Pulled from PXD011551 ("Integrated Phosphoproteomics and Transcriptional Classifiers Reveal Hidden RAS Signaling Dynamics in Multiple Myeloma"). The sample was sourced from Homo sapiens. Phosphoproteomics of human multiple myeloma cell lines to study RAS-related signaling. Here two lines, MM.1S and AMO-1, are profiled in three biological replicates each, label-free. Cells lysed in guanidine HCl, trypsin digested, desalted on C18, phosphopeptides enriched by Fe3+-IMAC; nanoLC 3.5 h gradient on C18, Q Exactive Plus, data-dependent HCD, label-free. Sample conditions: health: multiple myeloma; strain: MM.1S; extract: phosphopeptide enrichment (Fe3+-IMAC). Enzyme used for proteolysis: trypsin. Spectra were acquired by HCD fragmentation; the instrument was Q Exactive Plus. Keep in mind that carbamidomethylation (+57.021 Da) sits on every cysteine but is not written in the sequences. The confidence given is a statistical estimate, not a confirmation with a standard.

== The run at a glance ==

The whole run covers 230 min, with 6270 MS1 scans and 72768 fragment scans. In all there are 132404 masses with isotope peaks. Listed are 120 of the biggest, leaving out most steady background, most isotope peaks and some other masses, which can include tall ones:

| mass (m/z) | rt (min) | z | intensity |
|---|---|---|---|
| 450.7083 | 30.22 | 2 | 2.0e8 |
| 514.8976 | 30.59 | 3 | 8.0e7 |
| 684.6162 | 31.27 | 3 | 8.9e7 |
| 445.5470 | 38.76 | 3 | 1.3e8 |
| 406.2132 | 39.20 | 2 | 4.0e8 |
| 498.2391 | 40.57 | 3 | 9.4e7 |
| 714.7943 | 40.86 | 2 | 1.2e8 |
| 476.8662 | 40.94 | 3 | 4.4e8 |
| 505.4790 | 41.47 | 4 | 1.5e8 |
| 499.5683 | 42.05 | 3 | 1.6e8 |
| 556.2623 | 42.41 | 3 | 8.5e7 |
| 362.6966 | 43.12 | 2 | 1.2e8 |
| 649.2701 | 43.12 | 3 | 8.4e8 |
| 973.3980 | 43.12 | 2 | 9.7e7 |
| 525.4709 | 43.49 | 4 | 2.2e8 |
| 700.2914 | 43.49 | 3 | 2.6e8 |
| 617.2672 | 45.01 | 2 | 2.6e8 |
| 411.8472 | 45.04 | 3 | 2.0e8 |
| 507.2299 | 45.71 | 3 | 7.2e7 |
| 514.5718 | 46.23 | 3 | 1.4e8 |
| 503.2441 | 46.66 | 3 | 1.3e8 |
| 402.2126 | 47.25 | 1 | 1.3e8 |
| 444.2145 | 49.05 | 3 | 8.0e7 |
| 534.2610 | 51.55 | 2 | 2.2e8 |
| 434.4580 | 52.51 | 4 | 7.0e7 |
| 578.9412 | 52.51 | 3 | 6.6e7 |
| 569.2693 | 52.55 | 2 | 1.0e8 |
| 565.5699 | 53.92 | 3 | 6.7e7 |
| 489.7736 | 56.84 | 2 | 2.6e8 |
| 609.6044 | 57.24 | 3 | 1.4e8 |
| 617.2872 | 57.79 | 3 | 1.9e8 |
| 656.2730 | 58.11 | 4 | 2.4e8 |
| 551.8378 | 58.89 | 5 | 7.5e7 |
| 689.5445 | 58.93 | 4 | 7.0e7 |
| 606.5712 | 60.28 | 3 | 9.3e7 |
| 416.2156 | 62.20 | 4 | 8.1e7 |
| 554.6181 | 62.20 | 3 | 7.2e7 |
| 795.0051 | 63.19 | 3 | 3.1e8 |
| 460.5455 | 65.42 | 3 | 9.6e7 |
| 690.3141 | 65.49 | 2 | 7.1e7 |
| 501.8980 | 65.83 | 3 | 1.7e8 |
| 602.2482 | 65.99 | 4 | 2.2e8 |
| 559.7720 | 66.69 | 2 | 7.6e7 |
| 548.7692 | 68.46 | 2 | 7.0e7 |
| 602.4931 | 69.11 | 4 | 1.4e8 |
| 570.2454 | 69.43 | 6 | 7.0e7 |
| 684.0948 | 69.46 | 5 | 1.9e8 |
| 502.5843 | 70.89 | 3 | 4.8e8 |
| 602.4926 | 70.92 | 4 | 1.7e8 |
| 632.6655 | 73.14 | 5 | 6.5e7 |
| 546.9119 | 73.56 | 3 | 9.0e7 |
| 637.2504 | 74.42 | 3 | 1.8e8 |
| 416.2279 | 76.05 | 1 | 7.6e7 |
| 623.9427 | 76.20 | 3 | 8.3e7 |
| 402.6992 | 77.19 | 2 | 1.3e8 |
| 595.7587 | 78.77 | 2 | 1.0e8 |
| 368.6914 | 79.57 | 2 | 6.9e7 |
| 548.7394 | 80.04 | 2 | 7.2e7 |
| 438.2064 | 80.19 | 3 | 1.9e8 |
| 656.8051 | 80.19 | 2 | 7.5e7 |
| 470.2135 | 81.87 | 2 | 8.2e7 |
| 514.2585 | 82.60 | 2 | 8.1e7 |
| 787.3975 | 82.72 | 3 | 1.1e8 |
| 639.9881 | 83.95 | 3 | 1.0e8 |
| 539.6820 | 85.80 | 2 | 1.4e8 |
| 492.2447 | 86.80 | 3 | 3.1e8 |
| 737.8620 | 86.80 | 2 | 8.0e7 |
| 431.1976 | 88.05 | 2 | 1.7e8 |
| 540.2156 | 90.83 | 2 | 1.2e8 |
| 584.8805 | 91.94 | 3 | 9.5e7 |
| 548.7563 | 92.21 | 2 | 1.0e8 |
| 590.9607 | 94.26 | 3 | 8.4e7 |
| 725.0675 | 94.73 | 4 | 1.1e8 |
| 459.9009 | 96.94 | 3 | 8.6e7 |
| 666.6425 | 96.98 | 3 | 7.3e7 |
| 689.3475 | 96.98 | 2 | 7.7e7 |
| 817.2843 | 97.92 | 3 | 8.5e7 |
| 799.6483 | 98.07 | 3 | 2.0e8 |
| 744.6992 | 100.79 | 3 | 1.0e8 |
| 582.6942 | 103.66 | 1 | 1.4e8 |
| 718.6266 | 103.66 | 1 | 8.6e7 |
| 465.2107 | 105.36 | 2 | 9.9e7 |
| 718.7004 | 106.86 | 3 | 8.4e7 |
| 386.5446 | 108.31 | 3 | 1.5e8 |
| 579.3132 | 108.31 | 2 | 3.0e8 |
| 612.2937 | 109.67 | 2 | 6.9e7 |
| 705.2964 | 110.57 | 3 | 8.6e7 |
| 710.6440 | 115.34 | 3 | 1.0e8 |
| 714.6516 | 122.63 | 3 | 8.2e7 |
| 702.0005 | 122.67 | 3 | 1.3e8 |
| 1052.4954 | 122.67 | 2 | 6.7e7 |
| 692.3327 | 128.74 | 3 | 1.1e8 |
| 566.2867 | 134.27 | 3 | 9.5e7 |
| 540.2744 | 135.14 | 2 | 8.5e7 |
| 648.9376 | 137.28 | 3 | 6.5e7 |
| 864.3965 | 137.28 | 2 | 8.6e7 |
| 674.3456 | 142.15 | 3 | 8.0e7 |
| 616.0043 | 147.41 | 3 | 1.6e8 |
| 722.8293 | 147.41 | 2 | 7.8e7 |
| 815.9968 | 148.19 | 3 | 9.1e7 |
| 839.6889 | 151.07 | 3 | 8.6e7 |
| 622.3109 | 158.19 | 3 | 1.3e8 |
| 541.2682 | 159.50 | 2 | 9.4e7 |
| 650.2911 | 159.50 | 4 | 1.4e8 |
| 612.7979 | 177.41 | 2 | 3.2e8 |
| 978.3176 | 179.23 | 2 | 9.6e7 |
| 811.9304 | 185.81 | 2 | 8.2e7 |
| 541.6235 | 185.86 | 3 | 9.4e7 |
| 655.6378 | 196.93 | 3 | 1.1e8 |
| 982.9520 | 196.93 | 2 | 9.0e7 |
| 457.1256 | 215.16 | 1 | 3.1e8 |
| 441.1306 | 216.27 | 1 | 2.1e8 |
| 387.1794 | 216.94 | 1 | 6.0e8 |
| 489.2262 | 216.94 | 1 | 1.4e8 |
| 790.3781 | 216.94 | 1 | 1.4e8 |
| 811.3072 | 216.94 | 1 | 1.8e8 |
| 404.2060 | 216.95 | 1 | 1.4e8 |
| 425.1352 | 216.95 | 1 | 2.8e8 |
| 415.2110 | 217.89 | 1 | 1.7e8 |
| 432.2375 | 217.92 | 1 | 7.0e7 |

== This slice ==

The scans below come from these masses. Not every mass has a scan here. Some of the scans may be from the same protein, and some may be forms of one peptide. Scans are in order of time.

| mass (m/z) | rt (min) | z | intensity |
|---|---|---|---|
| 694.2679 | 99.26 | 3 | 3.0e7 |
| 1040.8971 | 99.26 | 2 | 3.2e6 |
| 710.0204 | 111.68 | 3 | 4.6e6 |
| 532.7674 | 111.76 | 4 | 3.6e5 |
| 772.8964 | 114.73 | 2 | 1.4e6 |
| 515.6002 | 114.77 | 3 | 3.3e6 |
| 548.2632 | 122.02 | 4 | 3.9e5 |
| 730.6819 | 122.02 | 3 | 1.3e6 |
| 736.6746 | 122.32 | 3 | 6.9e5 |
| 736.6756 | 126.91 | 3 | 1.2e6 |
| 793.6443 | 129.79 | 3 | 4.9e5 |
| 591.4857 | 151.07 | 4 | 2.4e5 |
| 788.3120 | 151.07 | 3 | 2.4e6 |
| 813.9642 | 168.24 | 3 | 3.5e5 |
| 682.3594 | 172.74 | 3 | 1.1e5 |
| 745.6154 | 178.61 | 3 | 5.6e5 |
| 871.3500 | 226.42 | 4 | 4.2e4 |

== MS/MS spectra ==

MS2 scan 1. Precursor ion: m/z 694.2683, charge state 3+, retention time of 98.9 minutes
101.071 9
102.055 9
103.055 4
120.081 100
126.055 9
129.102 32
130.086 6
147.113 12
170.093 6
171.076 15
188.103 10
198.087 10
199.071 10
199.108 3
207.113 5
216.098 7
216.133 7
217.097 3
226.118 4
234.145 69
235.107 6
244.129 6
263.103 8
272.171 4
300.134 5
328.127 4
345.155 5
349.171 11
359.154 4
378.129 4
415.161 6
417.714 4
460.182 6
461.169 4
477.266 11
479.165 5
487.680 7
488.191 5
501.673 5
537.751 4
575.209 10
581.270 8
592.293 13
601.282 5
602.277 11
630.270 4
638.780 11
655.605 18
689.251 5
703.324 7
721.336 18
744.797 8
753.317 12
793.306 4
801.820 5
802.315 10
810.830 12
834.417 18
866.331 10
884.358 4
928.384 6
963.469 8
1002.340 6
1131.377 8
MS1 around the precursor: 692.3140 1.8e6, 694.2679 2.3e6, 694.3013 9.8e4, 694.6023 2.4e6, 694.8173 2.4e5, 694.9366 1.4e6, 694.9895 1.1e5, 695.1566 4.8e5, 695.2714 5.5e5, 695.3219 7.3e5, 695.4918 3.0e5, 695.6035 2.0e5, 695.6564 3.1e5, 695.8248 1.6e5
ID: QSFDDNDS(ph)EELEDKDSK (prob. 0.99)
Peaks accounted for:
101.071 9 a1
102.055 9 E immonium
103.055 4 ?
120.081 100 F immonium
126.055 9 ?
129.102 32 y1-H2O
130.086 6 y1-NH3
147.113 12 y1
170.093 6 ?
171.076 15 ?
188.103 10 a2
198.087 10 b2-H2O
199.071 10 b2-NH3
199.108 3 ?
207.113 5 SF-CO internal
216.098 7 b2
216.133 7 y2-H2O
217.097 3 SF-H2O internal
226.118 4 ?
234.145 69 y2
235.107 6 SF internal
244.129 6 DK internal
263.103 8 FD internal
272.171 4 ?
300.134 5 ?
328.127 4 ?
345.155 5 b3-H2O
349.171 11 y3
359.154 4 DKD internal
378.129 4 FDD internal
415.161 6 ?
417.714 4 y7++
460.182 6 b4-H2O
461.169 4 b4-NH3
477.266 11 y4
479.165 5 ?
487.680 7 ?
488.191 5 ?
501.673 5 ?
537.751 4 y9-H2O++
575.209 10 b5-H2O
581.270 8 y10-H3PO4++
592.293 13 y5
601.282 5 ?
602.277 11 ?
630.270 4 ?
638.780 11 y11-H3PO4++
655.605 18 ?
689.251 5 b6-H2O
703.324 7 y6-H2O
721.336 18 y6
744.797 8 y12++
753.317 12 y13-H3PO4++
793.306 4 y13-H2O++
801.820 5 ?
802.315 10 ?
810.830 12 y14-H3PO4++
834.417 18 y7
866.331 10 ?
884.358 4 y15-H3PO4++
928.384 6 ?
963.469 8 y8
1002.340 6 ?
1131.377 8 ?

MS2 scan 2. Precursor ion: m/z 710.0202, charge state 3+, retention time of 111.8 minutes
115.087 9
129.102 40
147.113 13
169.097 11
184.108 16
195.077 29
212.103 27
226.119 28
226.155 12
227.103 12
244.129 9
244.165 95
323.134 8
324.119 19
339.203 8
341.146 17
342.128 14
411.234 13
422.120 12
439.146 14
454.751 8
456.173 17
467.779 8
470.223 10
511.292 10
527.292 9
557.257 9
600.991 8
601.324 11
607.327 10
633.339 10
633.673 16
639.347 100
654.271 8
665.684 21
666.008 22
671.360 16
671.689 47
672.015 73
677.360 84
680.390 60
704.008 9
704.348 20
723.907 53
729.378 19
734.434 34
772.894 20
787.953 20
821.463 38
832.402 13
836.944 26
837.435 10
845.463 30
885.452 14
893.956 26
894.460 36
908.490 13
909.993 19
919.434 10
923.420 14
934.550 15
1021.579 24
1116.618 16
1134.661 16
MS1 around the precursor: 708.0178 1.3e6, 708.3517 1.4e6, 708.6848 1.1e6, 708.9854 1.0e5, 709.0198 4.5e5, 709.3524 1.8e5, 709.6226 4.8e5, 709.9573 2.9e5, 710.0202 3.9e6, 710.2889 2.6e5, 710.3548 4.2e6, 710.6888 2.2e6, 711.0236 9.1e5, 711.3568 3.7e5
ID: NPEDKSPQLSLSPRPAS(ph)PK (prob. 0.99)
Peaks accounted for:
115.087 9 ?
129.102 40 y1-H2O
147.113 13 y1
169.097 11 PA internal
184.108 16 a2
195.077 29 b2-NH3
212.103 27 b2
226.119 28 PQ internal
226.155 12 y2-H2O
227.103 12 PE internal
244.129 9 DK internal
244.165 95 y2
323.134 8 b3-H2O
324.119 19 b3-NH3
339.203 8 PQL internal
341.146 17 b3
342.128 14 PED internal
411.234 13 y8-H3PO4++
422.120 12 ?
439.146 14 b4-NH3
454.751 8 ?
456.173 17 b4
467.779 8 y9-H3PO4++
470.223 10 PEDK internal
511.292 10 y10-H3PO4++
527.292 9 ?
557.257 9 PEDKS internal
600.991 8 ?
601.324 11 ?
607.327 10 ?
633.339 10 ?
633.673 16 ?
639.347 100 ?
654.271 8 b6-NH3
665.684 21 ?
666.008 22 ?
671.360 16 ?
671.689 47 ?
672.015 73 ?
677.360 84 parent-H3PO4+++
680.390 60 y13-H3PO4++
704.008 9 parent-H2O+++
704.348 20 parent-NH3+++
723.907 53 y14-H3PO4++
729.378 19 y13++
734.434 34 y7-H3PO4
772.894 20 y14++
787.953 20 y15-H3PO4++
821.463 38 y8-H3PO4
832.402 13 y7
836.944 26 y15++
837.435 10 ?
845.463 30 y16-H3PO4++
885.452 14 y16-H2O++
893.956 26 b17-H3PO4++
894.460 36 y16++
908.490 13 ?
909.993 19 y17-H3PO4++
919.434 10 y8
923.420 14 ?
934.550 15 y9-H3PO4
1021.579 24 y10-H3PO4
1116.618 16 ?
1134.661 16 y11-H3PO4

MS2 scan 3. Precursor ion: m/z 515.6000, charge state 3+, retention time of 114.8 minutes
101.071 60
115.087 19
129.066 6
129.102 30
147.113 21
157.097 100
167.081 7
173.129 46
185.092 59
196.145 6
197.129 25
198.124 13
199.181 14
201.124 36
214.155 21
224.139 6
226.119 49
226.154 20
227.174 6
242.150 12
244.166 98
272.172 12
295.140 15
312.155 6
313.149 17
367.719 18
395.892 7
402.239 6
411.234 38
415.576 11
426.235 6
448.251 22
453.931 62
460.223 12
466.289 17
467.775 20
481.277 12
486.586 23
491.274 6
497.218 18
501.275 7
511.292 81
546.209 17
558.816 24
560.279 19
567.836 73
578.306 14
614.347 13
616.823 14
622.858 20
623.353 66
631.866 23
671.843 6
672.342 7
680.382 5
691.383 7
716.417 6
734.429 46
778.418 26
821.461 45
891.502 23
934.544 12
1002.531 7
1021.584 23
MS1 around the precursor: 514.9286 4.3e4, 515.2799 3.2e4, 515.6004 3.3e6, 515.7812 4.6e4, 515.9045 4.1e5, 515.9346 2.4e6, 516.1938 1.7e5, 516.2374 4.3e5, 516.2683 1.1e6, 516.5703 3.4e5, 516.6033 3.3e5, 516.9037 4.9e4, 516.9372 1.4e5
ID: SPQLSLSPRPAS(ph)PK (prob. 0.99)
Peaks accounted for:
101.071 60 Q immonium
115.087 19 ?
129.066 6 ?
129.102 30 y1-H2O
147.113 21 y1
157.097 100 a2
167.081 7 b2-H2O
173.129 46 LS-CO internal
185.092 59 b2
196.145 6 ?
197.129 25 ?
198.124 13 PQ-CO internal
199.181 14 ?
201.124 36 LS internal
214.155 21 QL-CO internal
224.139 6 ?
226.119 49 PQ internal
226.154 20 y2-H2O
227.174 6 ?
242.150 12 QL internal
244.166 98 y2
272.172 12 ?
295.140 15 b3-H2O
312.155 6 ?
313.149 17 b3
367.719 18 y7-H3PO4++
395.892 7 ?
402.239 6 ?
411.234 38 y8-H3PO4++
415.576 11 ?
426.235 6 b4
448.251 22 ?
453.931 62 ?
460.223 12 y8++
466.289 17 ?
467.775 20 y9-H3PO4++
481.277 12 y5-H3PO4
486.586 23 y13+++
491.274 6 ?
497.218 18 ?
501.275 7 ?
511.292 81 y10-H3PO4++
546.209 17 ?
558.816 24 b11-H2O++
560.279 19 y10++
567.836 73 y11-H3PO4++
578.306 14 ?
614.347 13 ?
616.823 14 y11++
622.858 20 ?
623.353 66 ?
631.866 23 y12-H3PO4++
671.843 6 y12-H2O++
672.342 7 y12-NH3++
680.382 5 y13-H3PO4++
691.383 7 ?
716.417 6 ?
734.429 46 y7-H3PO4
778.418 26 ?
821.461 45 y8-H3PO4
891.502 23 ?
934.544 12 y9-H3PO4
1002.531 7 ?
1021.584 23 y10-H3PO4

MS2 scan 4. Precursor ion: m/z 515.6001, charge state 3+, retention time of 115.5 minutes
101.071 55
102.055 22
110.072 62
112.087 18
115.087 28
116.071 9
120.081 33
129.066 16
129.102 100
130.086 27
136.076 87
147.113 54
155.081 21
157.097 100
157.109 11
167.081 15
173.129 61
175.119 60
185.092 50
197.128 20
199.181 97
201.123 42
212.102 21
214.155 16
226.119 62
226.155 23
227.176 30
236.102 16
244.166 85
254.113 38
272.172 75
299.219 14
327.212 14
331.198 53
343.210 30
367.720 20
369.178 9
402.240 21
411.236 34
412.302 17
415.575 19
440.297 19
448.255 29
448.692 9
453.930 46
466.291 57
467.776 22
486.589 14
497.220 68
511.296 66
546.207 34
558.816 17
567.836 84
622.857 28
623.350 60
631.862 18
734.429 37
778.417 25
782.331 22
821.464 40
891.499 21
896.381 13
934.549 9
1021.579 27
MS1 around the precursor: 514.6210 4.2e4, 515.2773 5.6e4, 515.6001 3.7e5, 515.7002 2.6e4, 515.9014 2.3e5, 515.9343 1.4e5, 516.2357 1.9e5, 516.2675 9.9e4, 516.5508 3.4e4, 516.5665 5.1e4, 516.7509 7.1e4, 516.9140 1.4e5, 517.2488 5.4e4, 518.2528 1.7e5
The same precursor as scan 3. Recurring here: scan 3's b2, y1, y2 and y13+++.
ID: SPQLSLSPRPAS(ph)PK (prob. 0.90) or SPQLSLS(ph)PRPASPK (prob. 0.10)
Too few site-determining ions to place the modification firmly.
Peaks accounted for under the best match:
101.071 55 Q immonium
102.055 22 ?
110.072 62 ?
112.087 18 R-NH3 immonium
115.087 28 ?
116.071 9 ?
120.081 33 ?
129.066 16 ?
129.102 100 y1-H2O
130.086 27 y1-NH3
136.076 87 ?
147.113 54 y1
155.081 21 ?
157.097 100 a2
157.109 11 ?
167.081 15 b2-H2O
173.129 61 ?
175.119 60 ?
185.092 50 b2
197.128 20 ?
199.181 97 ?
201.123 42 ?
212.102 21 ?
214.155 16 ?
226.119 62 ?
226.155 23 y2-H2O
227.176 30 ?
236.102 16 ?
244.166 85 y2
254.113 38 ?
272.172 75 ?
299.219 14 ?
327.212 14 ?
331.198 53 ?
343.210 30 ?
367.720 20 y7-H3PO4++
369.178 9 ?
402.240 21 ?
411.236 34 y8-H3PO4++
412.302 17 ?
415.575 19 ?
440.297 19 ?
448.255 29 ?
448.692 9 ?
453.930 46 ?
466.291 57 ?
467.776 22 y9-H3PO4++
486.589 14 y13+++
497.220 68 ?
511.296 66 y10-H3PO4++
546.207 34 ?
558.816 17 b11-H2O++
567.836 84 y11-H3PO4++
622.857 28 ?
623.350 60 ?
631.862 18 y12-H3PO4++
734.429 37 y7-H3PO4
778.417 25 ?
782.331 22 ?
821.464 40 y8-H3PO4
891.499 21 ?
896.381 13 ?
934.549 9 y9-H3PO4
1021.579 27 y10-H3PO4

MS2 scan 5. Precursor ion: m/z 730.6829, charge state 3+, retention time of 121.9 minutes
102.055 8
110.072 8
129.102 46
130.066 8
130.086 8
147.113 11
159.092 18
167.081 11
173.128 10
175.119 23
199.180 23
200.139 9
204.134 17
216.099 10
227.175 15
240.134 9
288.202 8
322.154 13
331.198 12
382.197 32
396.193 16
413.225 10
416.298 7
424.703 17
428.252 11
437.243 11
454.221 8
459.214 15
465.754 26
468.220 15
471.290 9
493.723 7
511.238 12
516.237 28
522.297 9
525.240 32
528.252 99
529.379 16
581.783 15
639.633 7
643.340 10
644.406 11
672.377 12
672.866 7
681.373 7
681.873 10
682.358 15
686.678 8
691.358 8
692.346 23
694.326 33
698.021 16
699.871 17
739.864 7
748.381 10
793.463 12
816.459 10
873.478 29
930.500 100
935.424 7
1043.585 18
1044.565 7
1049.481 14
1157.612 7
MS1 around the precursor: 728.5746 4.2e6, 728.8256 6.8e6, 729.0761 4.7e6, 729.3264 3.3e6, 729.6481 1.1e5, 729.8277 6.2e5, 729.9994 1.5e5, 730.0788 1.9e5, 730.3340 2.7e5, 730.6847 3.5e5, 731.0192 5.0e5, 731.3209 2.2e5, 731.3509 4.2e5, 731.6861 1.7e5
ID: RQQDPS(ph)PGSNLGGGDDLKLR (prob. 0.99)
Peaks accounted for:
102.055 8 ?
110.072 8 ?
129.102 46 ?
130.066 8 ?
130.086 8 ?
147.113 11 ?
159.092 18 ?
167.081 11 ?
173.128 10 ?
175.119 23 y1
199.180 23 ?
200.139 9 y3-NH3++
204.134 17 ?
216.099 10 ?
227.175 15 ?
240.134 9 ?
288.202 8 y2
322.154 13 ?
331.198 12 ?
382.197 32 ?
396.193 16 ?
413.225 10 b3
416.298 7 y3
424.703 17 b8-H3PO4++
428.252 11 ?
437.243 11 y8++
454.221 8 ?
459.214 15 ?
465.754 26 y9++
468.220 15 b9-H3PO4++
471.290 9 ?
493.723 7 ?
511.238 12 ?
516.237 28 ?
522.297 9 y10++
525.240 32 b10-H3PO4++
528.252 99 b4
529.379 16 y4
581.783 15 b11-H3PO4++
639.633 7 ?
643.340 10 ?
644.406 11 y5
672.377 12 ?
672.866 7 ?
681.373 7 ?
681.873 10 ?
682.358 15 ?
686.678 8 ?
691.358 8 y14-NH3++
692.346 23 ?
694.326 33 b6-H3PO4
698.021 16 parent-H3PO4+++
699.871 17 y14++
739.864 7 ?
748.381 10 ?
793.463 12 ?
816.459 10 y7
873.478 29 y8
930.500 100 y9
935.424 7 b9-H3PO4
1043.585 18 y10
1044.565 7 ?
1049.481 14 b10-H3PO4
1157.612 7 ?

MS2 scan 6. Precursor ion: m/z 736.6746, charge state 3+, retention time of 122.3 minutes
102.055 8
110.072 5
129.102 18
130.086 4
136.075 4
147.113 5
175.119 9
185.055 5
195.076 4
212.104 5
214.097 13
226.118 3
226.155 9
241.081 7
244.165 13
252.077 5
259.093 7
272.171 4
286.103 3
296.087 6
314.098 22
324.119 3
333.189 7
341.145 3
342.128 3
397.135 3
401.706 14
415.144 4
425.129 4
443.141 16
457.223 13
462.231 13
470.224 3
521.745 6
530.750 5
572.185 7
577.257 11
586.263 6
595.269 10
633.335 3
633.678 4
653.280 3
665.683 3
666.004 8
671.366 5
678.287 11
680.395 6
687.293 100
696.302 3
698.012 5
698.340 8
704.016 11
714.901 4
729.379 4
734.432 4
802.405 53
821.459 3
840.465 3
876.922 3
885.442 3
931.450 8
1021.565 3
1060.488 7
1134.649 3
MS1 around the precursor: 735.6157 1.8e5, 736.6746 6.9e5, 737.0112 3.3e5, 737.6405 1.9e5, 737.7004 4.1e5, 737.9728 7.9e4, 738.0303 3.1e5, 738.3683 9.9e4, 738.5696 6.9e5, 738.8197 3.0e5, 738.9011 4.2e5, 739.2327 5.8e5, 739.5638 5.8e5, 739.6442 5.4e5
Compared with scan 2, this peptide measures about 79.96 Da heavier. The peaks in common include that scan's b2, b3, y1, y2 and y13++. Shifted by that mass, divided by the ion's charge: scan 2's y15++ to 876.922.
ID: NPEDKS(ph)PQLSLSPRPAS(ph)PK (prob. 0.75) or NPEDKS(ph)PQLSLS(ph)PRPASPK (prob. 0.15)
Too few site-determining ions to place the modification firmly.
Peaks accounted for under the best match:
102.055 8 E immonium
110.072 5 ?
129.102 18 y1-H2O
130.086 4 y1-NH3
136.075 4 ?
147.113 5 y1
175.119 9 ?
185.055 5 ?
195.076 4 b2-NH3
212.104 5 b2
214.097 13 ?
226.118 3 ?
226.155 9 y2-H2O
241.081 7 ?
244.165 13 y2
252.077 5 ?
259.093 7 ?
272.171 4 ?
286.103 3 ?
296.087 6 ?
314.098 22 ?
324.119 3 b3-NH3
333.189 7 ?
341.145 3 b3
342.128 3 ?
397.135 3 ?
401.706 14 ?
415.144 4 ?
425.129 4 ?
443.141 16 ?
457.223 13 ?
462.231 13 ?
470.224 3 ?
521.745 6 ?
530.750 5 ?
572.185 7 ?
577.257 11 ?
586.263 6 ?
595.269 10 ?
633.335 3 ?
633.678 4 ?
653.280 3 ?
665.683 3 ?
666.004 8 ?
671.366 5 ?
678.287 11 ?
680.395 6 y13-H3PO4++
687.293 100 ?
696.302 3 ?
698.012 5 ?
698.340 8 ?
704.016 11 parent-H3PO4+++
714.901 4 ?
729.379 4 y13++
734.432 4 y7-H3PO4
802.405 53 ?
821.459 3 y8-H3PO4
840.465 3 ?
876.922 3 y15++
885.442 3 ?
931.450 8 ?
1021.565 3 ?
1060.488 7 ?
1134.649 3 ?

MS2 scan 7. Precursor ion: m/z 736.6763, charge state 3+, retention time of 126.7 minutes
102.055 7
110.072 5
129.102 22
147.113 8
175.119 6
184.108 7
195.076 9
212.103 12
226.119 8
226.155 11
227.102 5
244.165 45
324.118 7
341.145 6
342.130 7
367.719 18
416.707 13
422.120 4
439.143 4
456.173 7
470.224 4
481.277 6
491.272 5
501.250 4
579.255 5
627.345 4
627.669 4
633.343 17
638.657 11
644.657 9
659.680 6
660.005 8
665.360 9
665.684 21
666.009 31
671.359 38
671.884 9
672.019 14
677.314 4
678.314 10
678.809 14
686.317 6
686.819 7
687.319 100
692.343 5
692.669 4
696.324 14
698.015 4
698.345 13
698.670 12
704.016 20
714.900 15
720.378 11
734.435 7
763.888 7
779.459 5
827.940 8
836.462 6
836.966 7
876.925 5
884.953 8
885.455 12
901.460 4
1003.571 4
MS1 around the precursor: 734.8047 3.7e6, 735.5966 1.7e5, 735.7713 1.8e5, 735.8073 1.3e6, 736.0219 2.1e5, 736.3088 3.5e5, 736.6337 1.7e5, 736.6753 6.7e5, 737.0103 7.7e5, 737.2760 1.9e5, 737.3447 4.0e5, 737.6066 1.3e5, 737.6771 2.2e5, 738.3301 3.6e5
Compared with scan 2, the neutral mass is about 79.97 Da heavier. Shared peaks include scan 2's b2, b3, b4, y1 and y2. Shifted by that mass, divided by the ion's charge: scan 2's y15++ to 876.925.
ID: NPEDKSPQLSLS(ph)PRPAS(ph)PK (prob. 0.85) or NPEDKSPQLS(ph)LSPRPAS(ph)PK (prob. 0.10)
Too few site-determining ions to place the modification firmly.
Peaks accounted for under the best match:
102.055 7 E immonium
110.072 5 ?
129.102 22 y1-H2O
147.113 8 y1
175.119 6 ?
184.108 7 a2
195.076 9 b2-NH3
212.103 12 b2
226.119 8 ?
226.155 11 y2-H2O
227.102 5 ?
244.165 45 y2
324.118 7 b3-NH3
341.145 6 b3
342.130 7 PED internal
367.719 18 y7-H3PO4++
416.707 13 y7++
422.120 4 ?
439.143 4 b4-NH3
456.173 7 b4
470.224 4 PEDK internal
481.277 6 y5-H3PO4
491.272 5 ?
501.250 4 ?
579.255 5 y5
627.345 4 ?
627.669 4 ?
633.343 17 ?
638.657 11 ?
644.657 9 ?
659.680 6 ?
660.005 8 ?
665.360 9 ?
665.684 21 ?
666.009 31 ?
671.359 38 ?
671.884 9 ?
672.019 14 ?
677.314 4 ?
678.314 10 ?
678.809 14 ?
686.317 6 ?
686.819 7 ?
687.319 100 ?
692.343 5 ?
692.669 4 ?
696.324 14 ?
698.015 4 ?
698.345 13 ?
698.670 12 ?
704.016 20 parent-H3PO4+++
714.900 15 ?
720.378 11 y13-H3PO4++
734.435 7 y7-H3PO4
763.888 7 y14-H3PO4++
779.459 5 ?
827.940 8 y15-H3PO4++
836.462 6 ?
836.966 7 ?
876.925 5 y15++
884.953 8 ?
885.455 12 y16-H3PO4++
901.460 4 ?
1003.571 4 ?

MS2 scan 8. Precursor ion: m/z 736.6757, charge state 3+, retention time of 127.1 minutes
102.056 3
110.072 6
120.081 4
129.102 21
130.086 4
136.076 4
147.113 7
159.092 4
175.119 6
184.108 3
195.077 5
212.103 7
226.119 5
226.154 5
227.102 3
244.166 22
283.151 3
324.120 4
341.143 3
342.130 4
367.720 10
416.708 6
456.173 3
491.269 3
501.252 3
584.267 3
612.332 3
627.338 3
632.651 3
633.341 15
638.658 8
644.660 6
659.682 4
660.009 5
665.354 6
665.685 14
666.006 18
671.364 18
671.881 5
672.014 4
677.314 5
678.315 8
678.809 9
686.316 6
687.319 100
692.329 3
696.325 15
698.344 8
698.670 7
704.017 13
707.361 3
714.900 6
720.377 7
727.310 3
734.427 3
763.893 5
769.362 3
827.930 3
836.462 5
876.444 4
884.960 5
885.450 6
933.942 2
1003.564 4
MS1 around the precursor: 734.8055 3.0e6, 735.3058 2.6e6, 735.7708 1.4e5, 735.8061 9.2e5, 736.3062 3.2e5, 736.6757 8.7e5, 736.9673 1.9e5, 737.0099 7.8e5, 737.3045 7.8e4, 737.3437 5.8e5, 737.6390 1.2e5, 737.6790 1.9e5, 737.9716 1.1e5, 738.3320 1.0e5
The same precursor as scan 7 and at about the same time. Shared peaks include scan 7's b2, b3, b4, y1, y2 and y7++.
ID: NPEDKSPQLSLS(ph)PRPAS(ph)PK (prob. 0.75) or NPEDKSPQLS(ph)LSPRPAS(ph)PK (prob. 0.15)
Too few site-determining ions to place the modification firmly.
Peaks accounted for under the best match:
102.056 3 E immonium
110.072 6 ?
120.081 4 ?
129.102 21 y1-H2O
130.086 4 y1-NH3
136.076 4 ?
147.113 7 y1
159.092 4 ?
175.119 6 ?
184.108 3 a2
195.077 5 b2-NH3
212.103 7 b2
226.119 5 ?
226.154 5 y2-H2O
227.102 3 ?
244.166 22 y2
283.151 3 ?
324.120 4 b3-NH3
341.143 3 b3
342.130 4 PED internal
367.720 10 y7-H3PO4++
416.708 6 y7++
456.173 3 b4
491.269 3 ?
501.252 3 ?
584.267 3 b5
612.332 3 ?
627.338 3 ?
632.651 3 ?
633.341 15 ?
638.658 8 ?
644.660 6 ?
659.682 4 ?
660.009 5 ?
665.354 6 ?
665.685 14 ?
666.006 18 ?
671.364 18 ?
671.881 5 ?
672.014 4 ?
677.314 5 ?
678.315 8 ?
678.809 9 ?
686.316 6 ?
687.319 100 ?
692.329 3 ?
696.325 15 ?
698.344 8 ?
698.670 7 ?
704.017 13 parent-H3PO4+++
707.361 3 ?
714.900 6 ?
720.377 7 y13-H3PO4++
727.310 3 ?
734.427 3 y7-H3PO4
763.893 5 y14-H3PO4++
769.362 3 y13++
827.930 3 y15-H3PO4++
836.462 5 ?
876.444 4 ?
884.960 5 ?
885.450 6 y16-H3PO4++
933.942 2 b17-H3PO4++
1003.564 4 ?

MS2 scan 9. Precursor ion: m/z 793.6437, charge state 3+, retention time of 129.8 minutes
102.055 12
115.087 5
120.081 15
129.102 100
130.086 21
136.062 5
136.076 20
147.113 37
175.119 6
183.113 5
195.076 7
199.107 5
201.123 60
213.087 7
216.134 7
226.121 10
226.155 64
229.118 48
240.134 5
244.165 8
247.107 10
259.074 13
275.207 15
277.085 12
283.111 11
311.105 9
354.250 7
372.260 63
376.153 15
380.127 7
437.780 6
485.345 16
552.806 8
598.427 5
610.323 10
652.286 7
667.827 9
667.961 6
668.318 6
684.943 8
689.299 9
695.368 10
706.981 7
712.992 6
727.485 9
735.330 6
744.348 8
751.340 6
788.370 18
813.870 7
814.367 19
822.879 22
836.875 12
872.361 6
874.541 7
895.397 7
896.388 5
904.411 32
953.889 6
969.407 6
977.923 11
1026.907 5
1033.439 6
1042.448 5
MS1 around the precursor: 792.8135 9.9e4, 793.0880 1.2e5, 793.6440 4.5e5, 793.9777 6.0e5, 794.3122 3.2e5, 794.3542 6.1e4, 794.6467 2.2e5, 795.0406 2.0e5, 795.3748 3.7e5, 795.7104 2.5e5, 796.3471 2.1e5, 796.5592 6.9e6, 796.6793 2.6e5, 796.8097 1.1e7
ID: VEM(ox)YS(ph)GS(ph)DDDDDFNKLPKK (prob. 0.80) or VEM(ox)Y(ph)SGS(ph)DDDDDFNKLPKK (prob. 0.15)
Too few site-determining ions to place the modification firmly.
Peaks accounted for under the best match:
102.055 12 E immonium
115.087 5 ?
120.081 15 F immonium
129.102 100 y1-H2O
130.086 21 y1-NH3
136.062 5 ?
136.076 20 Y immonium
147.113 37 y1
175.119 6 ?
183.113 5 ?
195.076 7 ?
199.107 5 ?
201.123 60 a2
213.087 7 ?
216.134 7 ?
226.121 10 ?
226.155 64 PK internal
229.118 48 b2
240.134 5 ?
244.165 8 ?
247.107 10 ?
259.074 13 EM(ox)-H2O internal
275.207 15 y2
277.085 12 EM(ox) internal
283.111 11 M(ox)Y-CO internal
311.105 9 M(ox)Y internal
354.250 7 y3-H2O
372.260 63 y3
376.153 15 b3
380.127 7 ?
437.780 6 y7++
485.345 16 y4
552.806 8 y9++
598.427 5 ?
610.323 10 y10++
652.286 7 ?
667.827 9 y11++
667.961 6 ?
668.318 6 ?
684.943 8 ?
689.299 9 ?
695.368 10 ?
706.981 7 ?
712.992 6 ?
727.485 9 y6
735.330 6 ?
744.348 8 ?
751.340 6 ?
788.370 18 y14-H3PO4++
813.870 7 ?
814.367 19 ?
822.879 22 ?
836.875 12 ?
872.361 6 ?
874.541 7 y7
895.397 7 ?
896.388 5 ?
904.411 32 ?
953.889 6 ?
969.407 6 ?
977.923 11 ?
1026.907 5 y17-H3PO4++
1033.439 6 ?
1042.448 5 ?

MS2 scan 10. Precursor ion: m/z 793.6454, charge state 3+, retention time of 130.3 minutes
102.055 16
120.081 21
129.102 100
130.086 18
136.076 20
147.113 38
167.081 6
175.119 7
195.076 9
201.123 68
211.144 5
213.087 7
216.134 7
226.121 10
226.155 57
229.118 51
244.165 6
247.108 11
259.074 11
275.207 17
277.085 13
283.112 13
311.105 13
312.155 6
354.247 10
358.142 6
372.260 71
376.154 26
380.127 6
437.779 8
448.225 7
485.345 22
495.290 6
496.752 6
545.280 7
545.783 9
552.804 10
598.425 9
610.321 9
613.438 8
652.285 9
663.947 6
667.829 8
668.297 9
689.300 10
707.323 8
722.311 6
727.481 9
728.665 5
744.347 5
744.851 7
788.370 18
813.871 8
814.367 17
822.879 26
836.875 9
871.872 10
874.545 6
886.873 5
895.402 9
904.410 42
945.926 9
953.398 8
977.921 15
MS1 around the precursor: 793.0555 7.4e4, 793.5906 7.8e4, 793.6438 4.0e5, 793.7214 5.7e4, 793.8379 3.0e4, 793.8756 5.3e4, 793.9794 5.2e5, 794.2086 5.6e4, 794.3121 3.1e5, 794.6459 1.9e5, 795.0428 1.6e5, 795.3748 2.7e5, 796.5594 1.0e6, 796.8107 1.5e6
ID: VEM(ox)YS(ph)GS(ph)DDDDDFNKLPKK (prob. 0.95)
Peaks accounted for:
102.055 16 E immonium
120.081 21 F immonium
129.102 100 y1-H2O
130.086 18 y1-NH3
136.076 20 Y immonium
147.113 38 y1
167.081 6 ?
175.119 7 ?
195.076 9 ?
201.123 68 a2
211.144 5 LP internal
213.087 7 ?
216.134 7 ?
226.121 10 ?
226.155 57 PK internal
229.118 51 b2
244.165 6 ?
247.108 11 ?
259.074 11 EM(ox)-H2O internal
275.207 17 y2
277.085 13 EM(ox) internal
283.112 13 M(ox)Y-CO internal
311.105 13 M(ox)Y internal
312.155 6 b3-CH4SO
354.247 10 y3-H2O
358.142 6 b3-H2O
372.260 71 y3
376.154 26 b3
380.127 6 ?
437.779 8 y7++
448.225 7 ?
485.345 22 y4
495.290 6 y8++
496.752 6 ?
545.280 7 ?
545.783 9 ?
552.804 10 y9++
598.425 9 ?
610.321 9 y10++
613.438 8 y5
652.285 9 ?
663.947 6 ?
667.829 8 y11++
668.297 9 ?
689.300 10 ?
707.323 8 ?
722.311 6 ?
727.481 9 y6
728.665 5 ?
744.347 5 ?
744.851 7 ?
788.370 18 y14-H3PO4++
813.871 8 ?
814.367 17 ?
822.879 26 ?
836.875 9 ?
871.872 10 y15-H3PO4++
874.545 6 y7
886.873 5 ?
895.402 9 ?
904.410 42 ?
945.926 9 ?
953.398 8 y16-H3PO4++
977.921 15 ?

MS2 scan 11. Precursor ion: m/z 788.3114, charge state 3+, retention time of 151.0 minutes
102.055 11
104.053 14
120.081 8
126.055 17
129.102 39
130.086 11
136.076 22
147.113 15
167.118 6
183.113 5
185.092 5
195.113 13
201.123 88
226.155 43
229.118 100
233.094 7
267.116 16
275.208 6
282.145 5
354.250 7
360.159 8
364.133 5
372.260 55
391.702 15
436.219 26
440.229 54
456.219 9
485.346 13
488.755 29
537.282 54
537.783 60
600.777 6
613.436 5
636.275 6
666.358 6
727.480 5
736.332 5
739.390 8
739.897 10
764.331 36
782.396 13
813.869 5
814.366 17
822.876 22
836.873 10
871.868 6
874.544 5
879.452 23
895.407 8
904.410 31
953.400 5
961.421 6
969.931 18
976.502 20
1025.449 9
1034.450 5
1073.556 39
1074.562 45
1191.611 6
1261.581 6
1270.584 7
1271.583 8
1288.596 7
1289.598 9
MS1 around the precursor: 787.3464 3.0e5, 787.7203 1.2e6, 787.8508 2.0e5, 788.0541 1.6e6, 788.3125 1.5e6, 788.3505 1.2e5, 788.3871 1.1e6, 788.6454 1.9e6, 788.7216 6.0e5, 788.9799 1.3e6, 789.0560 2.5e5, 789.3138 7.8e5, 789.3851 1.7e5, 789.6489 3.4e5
Relative to scan 10, the neutral mass is about 16.00 Da lighter. Shared peaks include scan 10's b2, y1, y2, y3, y4, y5, y6 and y7. Shifted by that mass: scan 10's b3 to 360.159.
ID: VEMYS(ph)GS(ph)DDDDDFNKLPKK (prob. 0.90)
Peaks accounted for:
102.055 11 E immonium
104.053 14 M immonium
120.081 8 F immonium
126.055 17 ?
129.102 39 y1-H2O
130.086 11 y1-NH3
136.076 22 Y immonium
147.113 15 y1
167.118 6 ?
183.113 5 ?
185.092 5 ?
195.113 13 ?
201.123 88 a2
226.155 43 ?
229.118 100 b2
233.094 7 ?
267.116 16 ?
275.208 6 y2
282.145 5 ?
354.250 7 y3-H2O
360.159 8 b3
364.133 5 ?
372.260 55 y3
391.702 15 ?
436.219 26 ?
440.229 54 ?
456.219 9 ?
485.346 13 y4
488.755 29 ?
537.282 54 ?
537.783 60 ?
600.777 6 ?
613.436 5 y5
636.275 6 ?
666.358 6 ?
727.480 5 y6
736.332 5 ?
739.390 8 ?
739.897 10 ?
764.331 36 ?
782.396 13 ?
813.869 5 ?
814.366 17 ?
822.876 22 ?
836.873 10 ?
871.868 6 y15-H3PO4++
874.544 5 y7
879.452 23 ?
895.407 8 ?
904.410 31 ?
953.400 5 y16-H3PO4++
961.421 6 ?
969.931 18 ?
976.502 20 ?
1025.449 9 ?
1034.450 5 ?
1073.556 39 ?
1074.562 45 ?
1191.611 6 ?
1261.581 6 ?
1270.584 7 ?
1271.583 8 ?
1288.596 7 ?
1289.598 9 ?

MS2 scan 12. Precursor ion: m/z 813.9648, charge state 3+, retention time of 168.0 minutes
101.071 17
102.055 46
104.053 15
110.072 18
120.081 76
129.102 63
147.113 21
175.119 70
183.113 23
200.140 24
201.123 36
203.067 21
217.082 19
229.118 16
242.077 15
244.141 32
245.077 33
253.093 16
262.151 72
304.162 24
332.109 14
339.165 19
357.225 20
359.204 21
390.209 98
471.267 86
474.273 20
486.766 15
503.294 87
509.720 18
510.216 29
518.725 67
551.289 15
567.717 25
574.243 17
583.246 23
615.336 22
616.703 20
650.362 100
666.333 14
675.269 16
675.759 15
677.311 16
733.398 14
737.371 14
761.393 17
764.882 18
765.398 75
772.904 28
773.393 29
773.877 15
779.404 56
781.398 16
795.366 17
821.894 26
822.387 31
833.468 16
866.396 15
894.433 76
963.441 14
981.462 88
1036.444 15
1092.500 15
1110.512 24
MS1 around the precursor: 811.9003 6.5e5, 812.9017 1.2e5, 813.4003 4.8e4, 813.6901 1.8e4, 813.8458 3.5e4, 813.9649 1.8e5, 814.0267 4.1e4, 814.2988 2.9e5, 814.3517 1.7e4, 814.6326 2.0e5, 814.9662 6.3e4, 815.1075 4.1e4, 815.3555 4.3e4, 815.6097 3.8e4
ID: SRINS(ph)S(ph)GES(ph)GDESDEFLQSR (prob. 0.90)
Peaks accounted for:
101.071 17 Q immonium
102.055 46 E immonium
104.053 15 ?
110.072 18 ?
120.081 76 F immonium
129.102 63 ?
147.113 21 ?
175.119 70 y1
183.113 23 ?
200.140 24 ?
201.123 36 ?
203.067 21 SD internal
217.082 19 ES internal
229.118 16 ?
242.077 15 ?
244.141 32 b2
245.077 33 DE internal
253.093 16 ?
262.151 72 y2
304.162 24 ?
332.109 14 DES internal
339.165 19 ?
357.225 20 b3
359.204 21 ?
390.209 98 y3
471.267 86 b4
474.273 20 ?
486.766 15 ?
503.294 87 y4
509.720 18 ?
510.216 29 ?
518.725 67 ?
551.289 15 ?
567.717 25 ?
574.243 17 ?
583.246 23 ?
615.336 22 ?
616.703 20 b11-H3PO4++
650.362 100 y5
666.333 14 ?
675.269 16 ?
675.759 15 ?
677.311 16 ?
733.398 14 ?
737.371 14 ?
761.393 17 y6-H2O
764.882 18 ?
765.398 75 ?
772.904 28 ?
773.393 29 ?
773.877 15 ?
779.404 56 y6
781.398 16 ?
795.366 17 ?
821.894 26 ?
822.387 31 ?
833.468 16 ?
866.396 15 ?
894.433 76 y7
963.441 14 ?
981.462 88 y8
1036.444 15 ?
1092.500 15 y9-H2O
1110.512 24 y9

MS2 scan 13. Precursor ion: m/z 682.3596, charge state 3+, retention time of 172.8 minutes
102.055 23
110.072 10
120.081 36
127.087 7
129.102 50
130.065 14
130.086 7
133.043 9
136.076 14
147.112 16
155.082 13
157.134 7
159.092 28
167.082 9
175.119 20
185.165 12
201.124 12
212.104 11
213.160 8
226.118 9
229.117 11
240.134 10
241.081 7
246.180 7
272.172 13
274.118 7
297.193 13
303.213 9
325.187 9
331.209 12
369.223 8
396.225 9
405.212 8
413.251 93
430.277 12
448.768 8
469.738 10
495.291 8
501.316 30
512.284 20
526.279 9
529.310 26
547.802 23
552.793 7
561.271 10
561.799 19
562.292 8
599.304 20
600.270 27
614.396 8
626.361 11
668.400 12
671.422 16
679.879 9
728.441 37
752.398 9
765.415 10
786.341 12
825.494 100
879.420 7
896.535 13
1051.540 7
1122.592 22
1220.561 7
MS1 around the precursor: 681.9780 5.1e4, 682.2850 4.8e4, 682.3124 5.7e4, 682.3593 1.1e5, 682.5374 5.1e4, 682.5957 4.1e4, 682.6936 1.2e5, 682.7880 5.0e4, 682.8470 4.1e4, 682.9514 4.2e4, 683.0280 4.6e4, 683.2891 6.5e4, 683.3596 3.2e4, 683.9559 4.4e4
ID: DS(ph)DKRPSLGLAPGGLAVVGR (prob. 0.65) or DSDKRPS(ph)LGLAPGGLAVVGR (prob. 0.35)
Too few site-determining ions to place the modification firmly.
Peaks accounted for under the best match:
102.055 23 ?
110.072 10 ?
120.081 36 ?
127.087 7 PG-CO internal
129.102 50 ?
130.065 14 ?
130.086 7 ?
133.043 9 ?
136.076 14 ?
147.112 16 ?
155.082 13 PG internal
157.134 7 ?
159.092 28 ?
167.082 9 ?
175.119 20 y1
185.165 12 ?
201.124 12 SL internal
212.104 11 PGG internal
213.160 8 ?
226.118 9 APG internal
229.117 11 ?
240.134 10 ?
241.081 7 ?
246.180 7 ?
272.172 13 ?
274.118 7 ?
297.193 13 ?
303.213 9 ?
325.187 9 PGGL internal
331.209 12 y3
369.223 8 ?
396.225 9 PGGLA internal
405.212 8 ?
413.251 93 y9++
430.277 12 y4
448.768 8 y10++
469.738 10 b9-H3PO4++
495.291 8 PGGLAV internal
501.316 30 y5
512.284 20 ?
526.279 9 b10-H3PO4++
529.310 26 ?
547.802 23 ?
552.793 7 ?
561.271 10 ?
561.799 19 b11-H3PO4++
562.292 8 ?
599.304 20 ?
600.270 27 ?
614.396 8 y6
626.361 11 ?
668.400 12 ?
671.422 16 y7
679.879 9 ?
728.441 37 y8
752.398 9 ?
765.415 10 ?
786.341 12 ?
825.494 100 y9
879.420 7 ?
896.535 13 y10
1051.540 7 ?
1122.592 22 b11-H3PO4
1220.561 7 b11

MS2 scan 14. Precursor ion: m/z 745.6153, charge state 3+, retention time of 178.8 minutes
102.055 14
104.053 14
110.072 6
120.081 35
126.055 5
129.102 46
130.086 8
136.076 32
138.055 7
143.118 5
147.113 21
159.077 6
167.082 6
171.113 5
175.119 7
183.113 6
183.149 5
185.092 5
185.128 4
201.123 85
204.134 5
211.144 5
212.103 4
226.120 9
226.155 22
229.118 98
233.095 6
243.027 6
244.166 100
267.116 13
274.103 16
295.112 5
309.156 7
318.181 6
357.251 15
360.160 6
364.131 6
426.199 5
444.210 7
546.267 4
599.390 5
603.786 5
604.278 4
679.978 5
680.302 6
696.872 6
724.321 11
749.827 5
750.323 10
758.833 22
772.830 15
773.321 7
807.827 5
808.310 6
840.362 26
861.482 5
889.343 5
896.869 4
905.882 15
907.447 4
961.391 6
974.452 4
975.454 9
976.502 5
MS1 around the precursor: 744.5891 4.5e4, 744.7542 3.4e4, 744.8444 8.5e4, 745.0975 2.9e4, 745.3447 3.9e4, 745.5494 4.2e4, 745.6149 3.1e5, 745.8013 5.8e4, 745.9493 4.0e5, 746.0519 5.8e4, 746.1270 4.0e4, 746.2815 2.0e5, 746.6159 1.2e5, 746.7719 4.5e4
Relative to scan 11, this peptide measures about 128.09 Da lighter. Recurring here: that scan's b2, b3 and y1. Shifted by that mass: scan 11's y3 to 244.166 (y2 here), y4 to 357.251 (y3 here), y6 to 599.390 (y5 here).
ID: VEMYS(ph)GS(ph)DDDDDFNKLPK (prob. 0.95)
Peaks accounted for:
102.055 14 E immonium
104.053 14 M immonium
110.072 6 ?
120.081 35 F immonium
126.055 5 ?
129.102 46 y1-H2O
130.086 8 y1-NH3
136.076 32 Y immonium
138.055 7 ?
143.118 5 ?
147.113 21 y1
159.077 6 ?
167.082 6 ?
171.113 5 ?
175.119 7 ?
183.113 6 ?
183.149 5 LP-CO internal
185.092 5 ?
185.128 4 ?
201.123 85 a2
204.134 5 ?
211.144 5 LP internal
212.103 4 ?
226.120 9 ?
226.155 22 y2-H2O
229.118 98 b2
233.095 6 ?
243.027 6 ?
244.166 100 y2
267.116 13 MY-CO internal
274.103 16 ?
295.112 5 MY internal
309.156 7 ?
318.181 6 ?
357.251 15 y3
360.160 6 b3
364.131 6 ?
426.199 5 ?
444.210 7 ?
546.267 4 y9++
599.390 5 y5
603.786 5 y10++
604.278 4 ?
679.978 5 ?
680.302 6 ?
696.872 6 ?
724.321 11 y13-H3PO4++
749.827 5 ?
750.323 10 ?
758.833 22 ?
772.830 15 ?
773.321 7 y13++
807.827 5 y14-H3PO4++
808.310 6 ?
840.362 26 ?
861.482 5 y7
889.343 5 y15-H3PO4++
896.869 4 ?
905.882 15 ?
907.447 4 ?
961.391 6 ?
974.452 4 ?
975.454 9 ?
976.502 5 y8

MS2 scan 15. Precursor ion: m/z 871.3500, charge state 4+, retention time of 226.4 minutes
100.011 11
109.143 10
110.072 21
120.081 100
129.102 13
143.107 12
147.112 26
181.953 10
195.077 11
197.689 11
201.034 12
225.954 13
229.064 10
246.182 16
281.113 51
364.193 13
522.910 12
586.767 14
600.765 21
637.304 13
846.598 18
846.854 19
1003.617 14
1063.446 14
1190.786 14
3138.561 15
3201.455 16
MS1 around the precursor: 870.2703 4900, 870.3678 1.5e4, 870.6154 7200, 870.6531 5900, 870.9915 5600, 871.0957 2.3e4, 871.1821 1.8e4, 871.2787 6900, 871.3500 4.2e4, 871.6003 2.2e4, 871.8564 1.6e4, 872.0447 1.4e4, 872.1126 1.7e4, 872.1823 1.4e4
ID: none found

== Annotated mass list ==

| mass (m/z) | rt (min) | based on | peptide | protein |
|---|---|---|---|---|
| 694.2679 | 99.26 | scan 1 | QSFDDNDS(ph)EELEDKDSK | EIF5B |
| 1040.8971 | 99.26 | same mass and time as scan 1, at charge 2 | QSFDDNDS(ph)EELEDKDSK | EIF5B |
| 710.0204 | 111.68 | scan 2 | NPEDKSPQLSLSPRPAS(ph)PK | WIZ |
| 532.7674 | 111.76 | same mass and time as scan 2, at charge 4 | NPEDKSPQLSLSPRPAS(ph)PK | WIZ |
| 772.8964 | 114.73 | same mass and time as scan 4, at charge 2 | SPQLSLSPRPAS(ph)PK (site uncertain) | WIZ |
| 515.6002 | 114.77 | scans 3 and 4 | SPQLSLSPRPAS(ph)PK | WIZ |
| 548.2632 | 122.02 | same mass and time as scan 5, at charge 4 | RQQDPS(ph)PGSNLGGGDDLKLR | CBFB |
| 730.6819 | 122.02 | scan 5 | RQQDPS(ph)PGSNLGGGDDLKLR | CBFB |
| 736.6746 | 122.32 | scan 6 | NPEDKS(ph)PQLSLSPRPAS(ph)PK (site uncertain) | WIZ |
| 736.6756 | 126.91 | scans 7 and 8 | NPEDKSPQLSLS(ph)PRPAS(ph)PK (site uncertain) | WIZ |
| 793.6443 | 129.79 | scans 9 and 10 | VEM(ox)YS(ph)GS(ph)DDDDDFNKLPKK | EIF5B |
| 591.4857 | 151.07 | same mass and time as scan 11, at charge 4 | VEMYS(ph)GS(ph)DDDDDFNKLPKK | EIF5B |
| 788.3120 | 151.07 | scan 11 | VEMYS(ph)GS(ph)DDDDDFNKLPKK | EIF5B |
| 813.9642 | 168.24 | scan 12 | SRINS(ph)S(ph)GES(ph)GDESDEFLQSR | EIF5B |
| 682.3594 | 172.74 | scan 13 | DS(ph)DKRPSLGLAPGGLAVVGR (site uncertain) | WIZ |
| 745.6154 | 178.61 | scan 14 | VEMYS(ph)GS(ph)DDDDDFNKLPK | EIF5B |
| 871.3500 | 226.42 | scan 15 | unlabelled | - |

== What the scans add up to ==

- Scans 1, 9, 10, 11, 12 and 14: 4 peptides of Eukaryotic translation initiation factor 5B (EIF5B, O60841). These scans cover residues 106-122, 131-149 and 178-197 of its 1220 residues.
- Scans 2, 3, 4, 6, 7, 8 and 13: 3 peptides of Protein Wiz (WIZ, O95785). These scans cover residues 1001-1019 and 1474-1493 of its 1651 residues.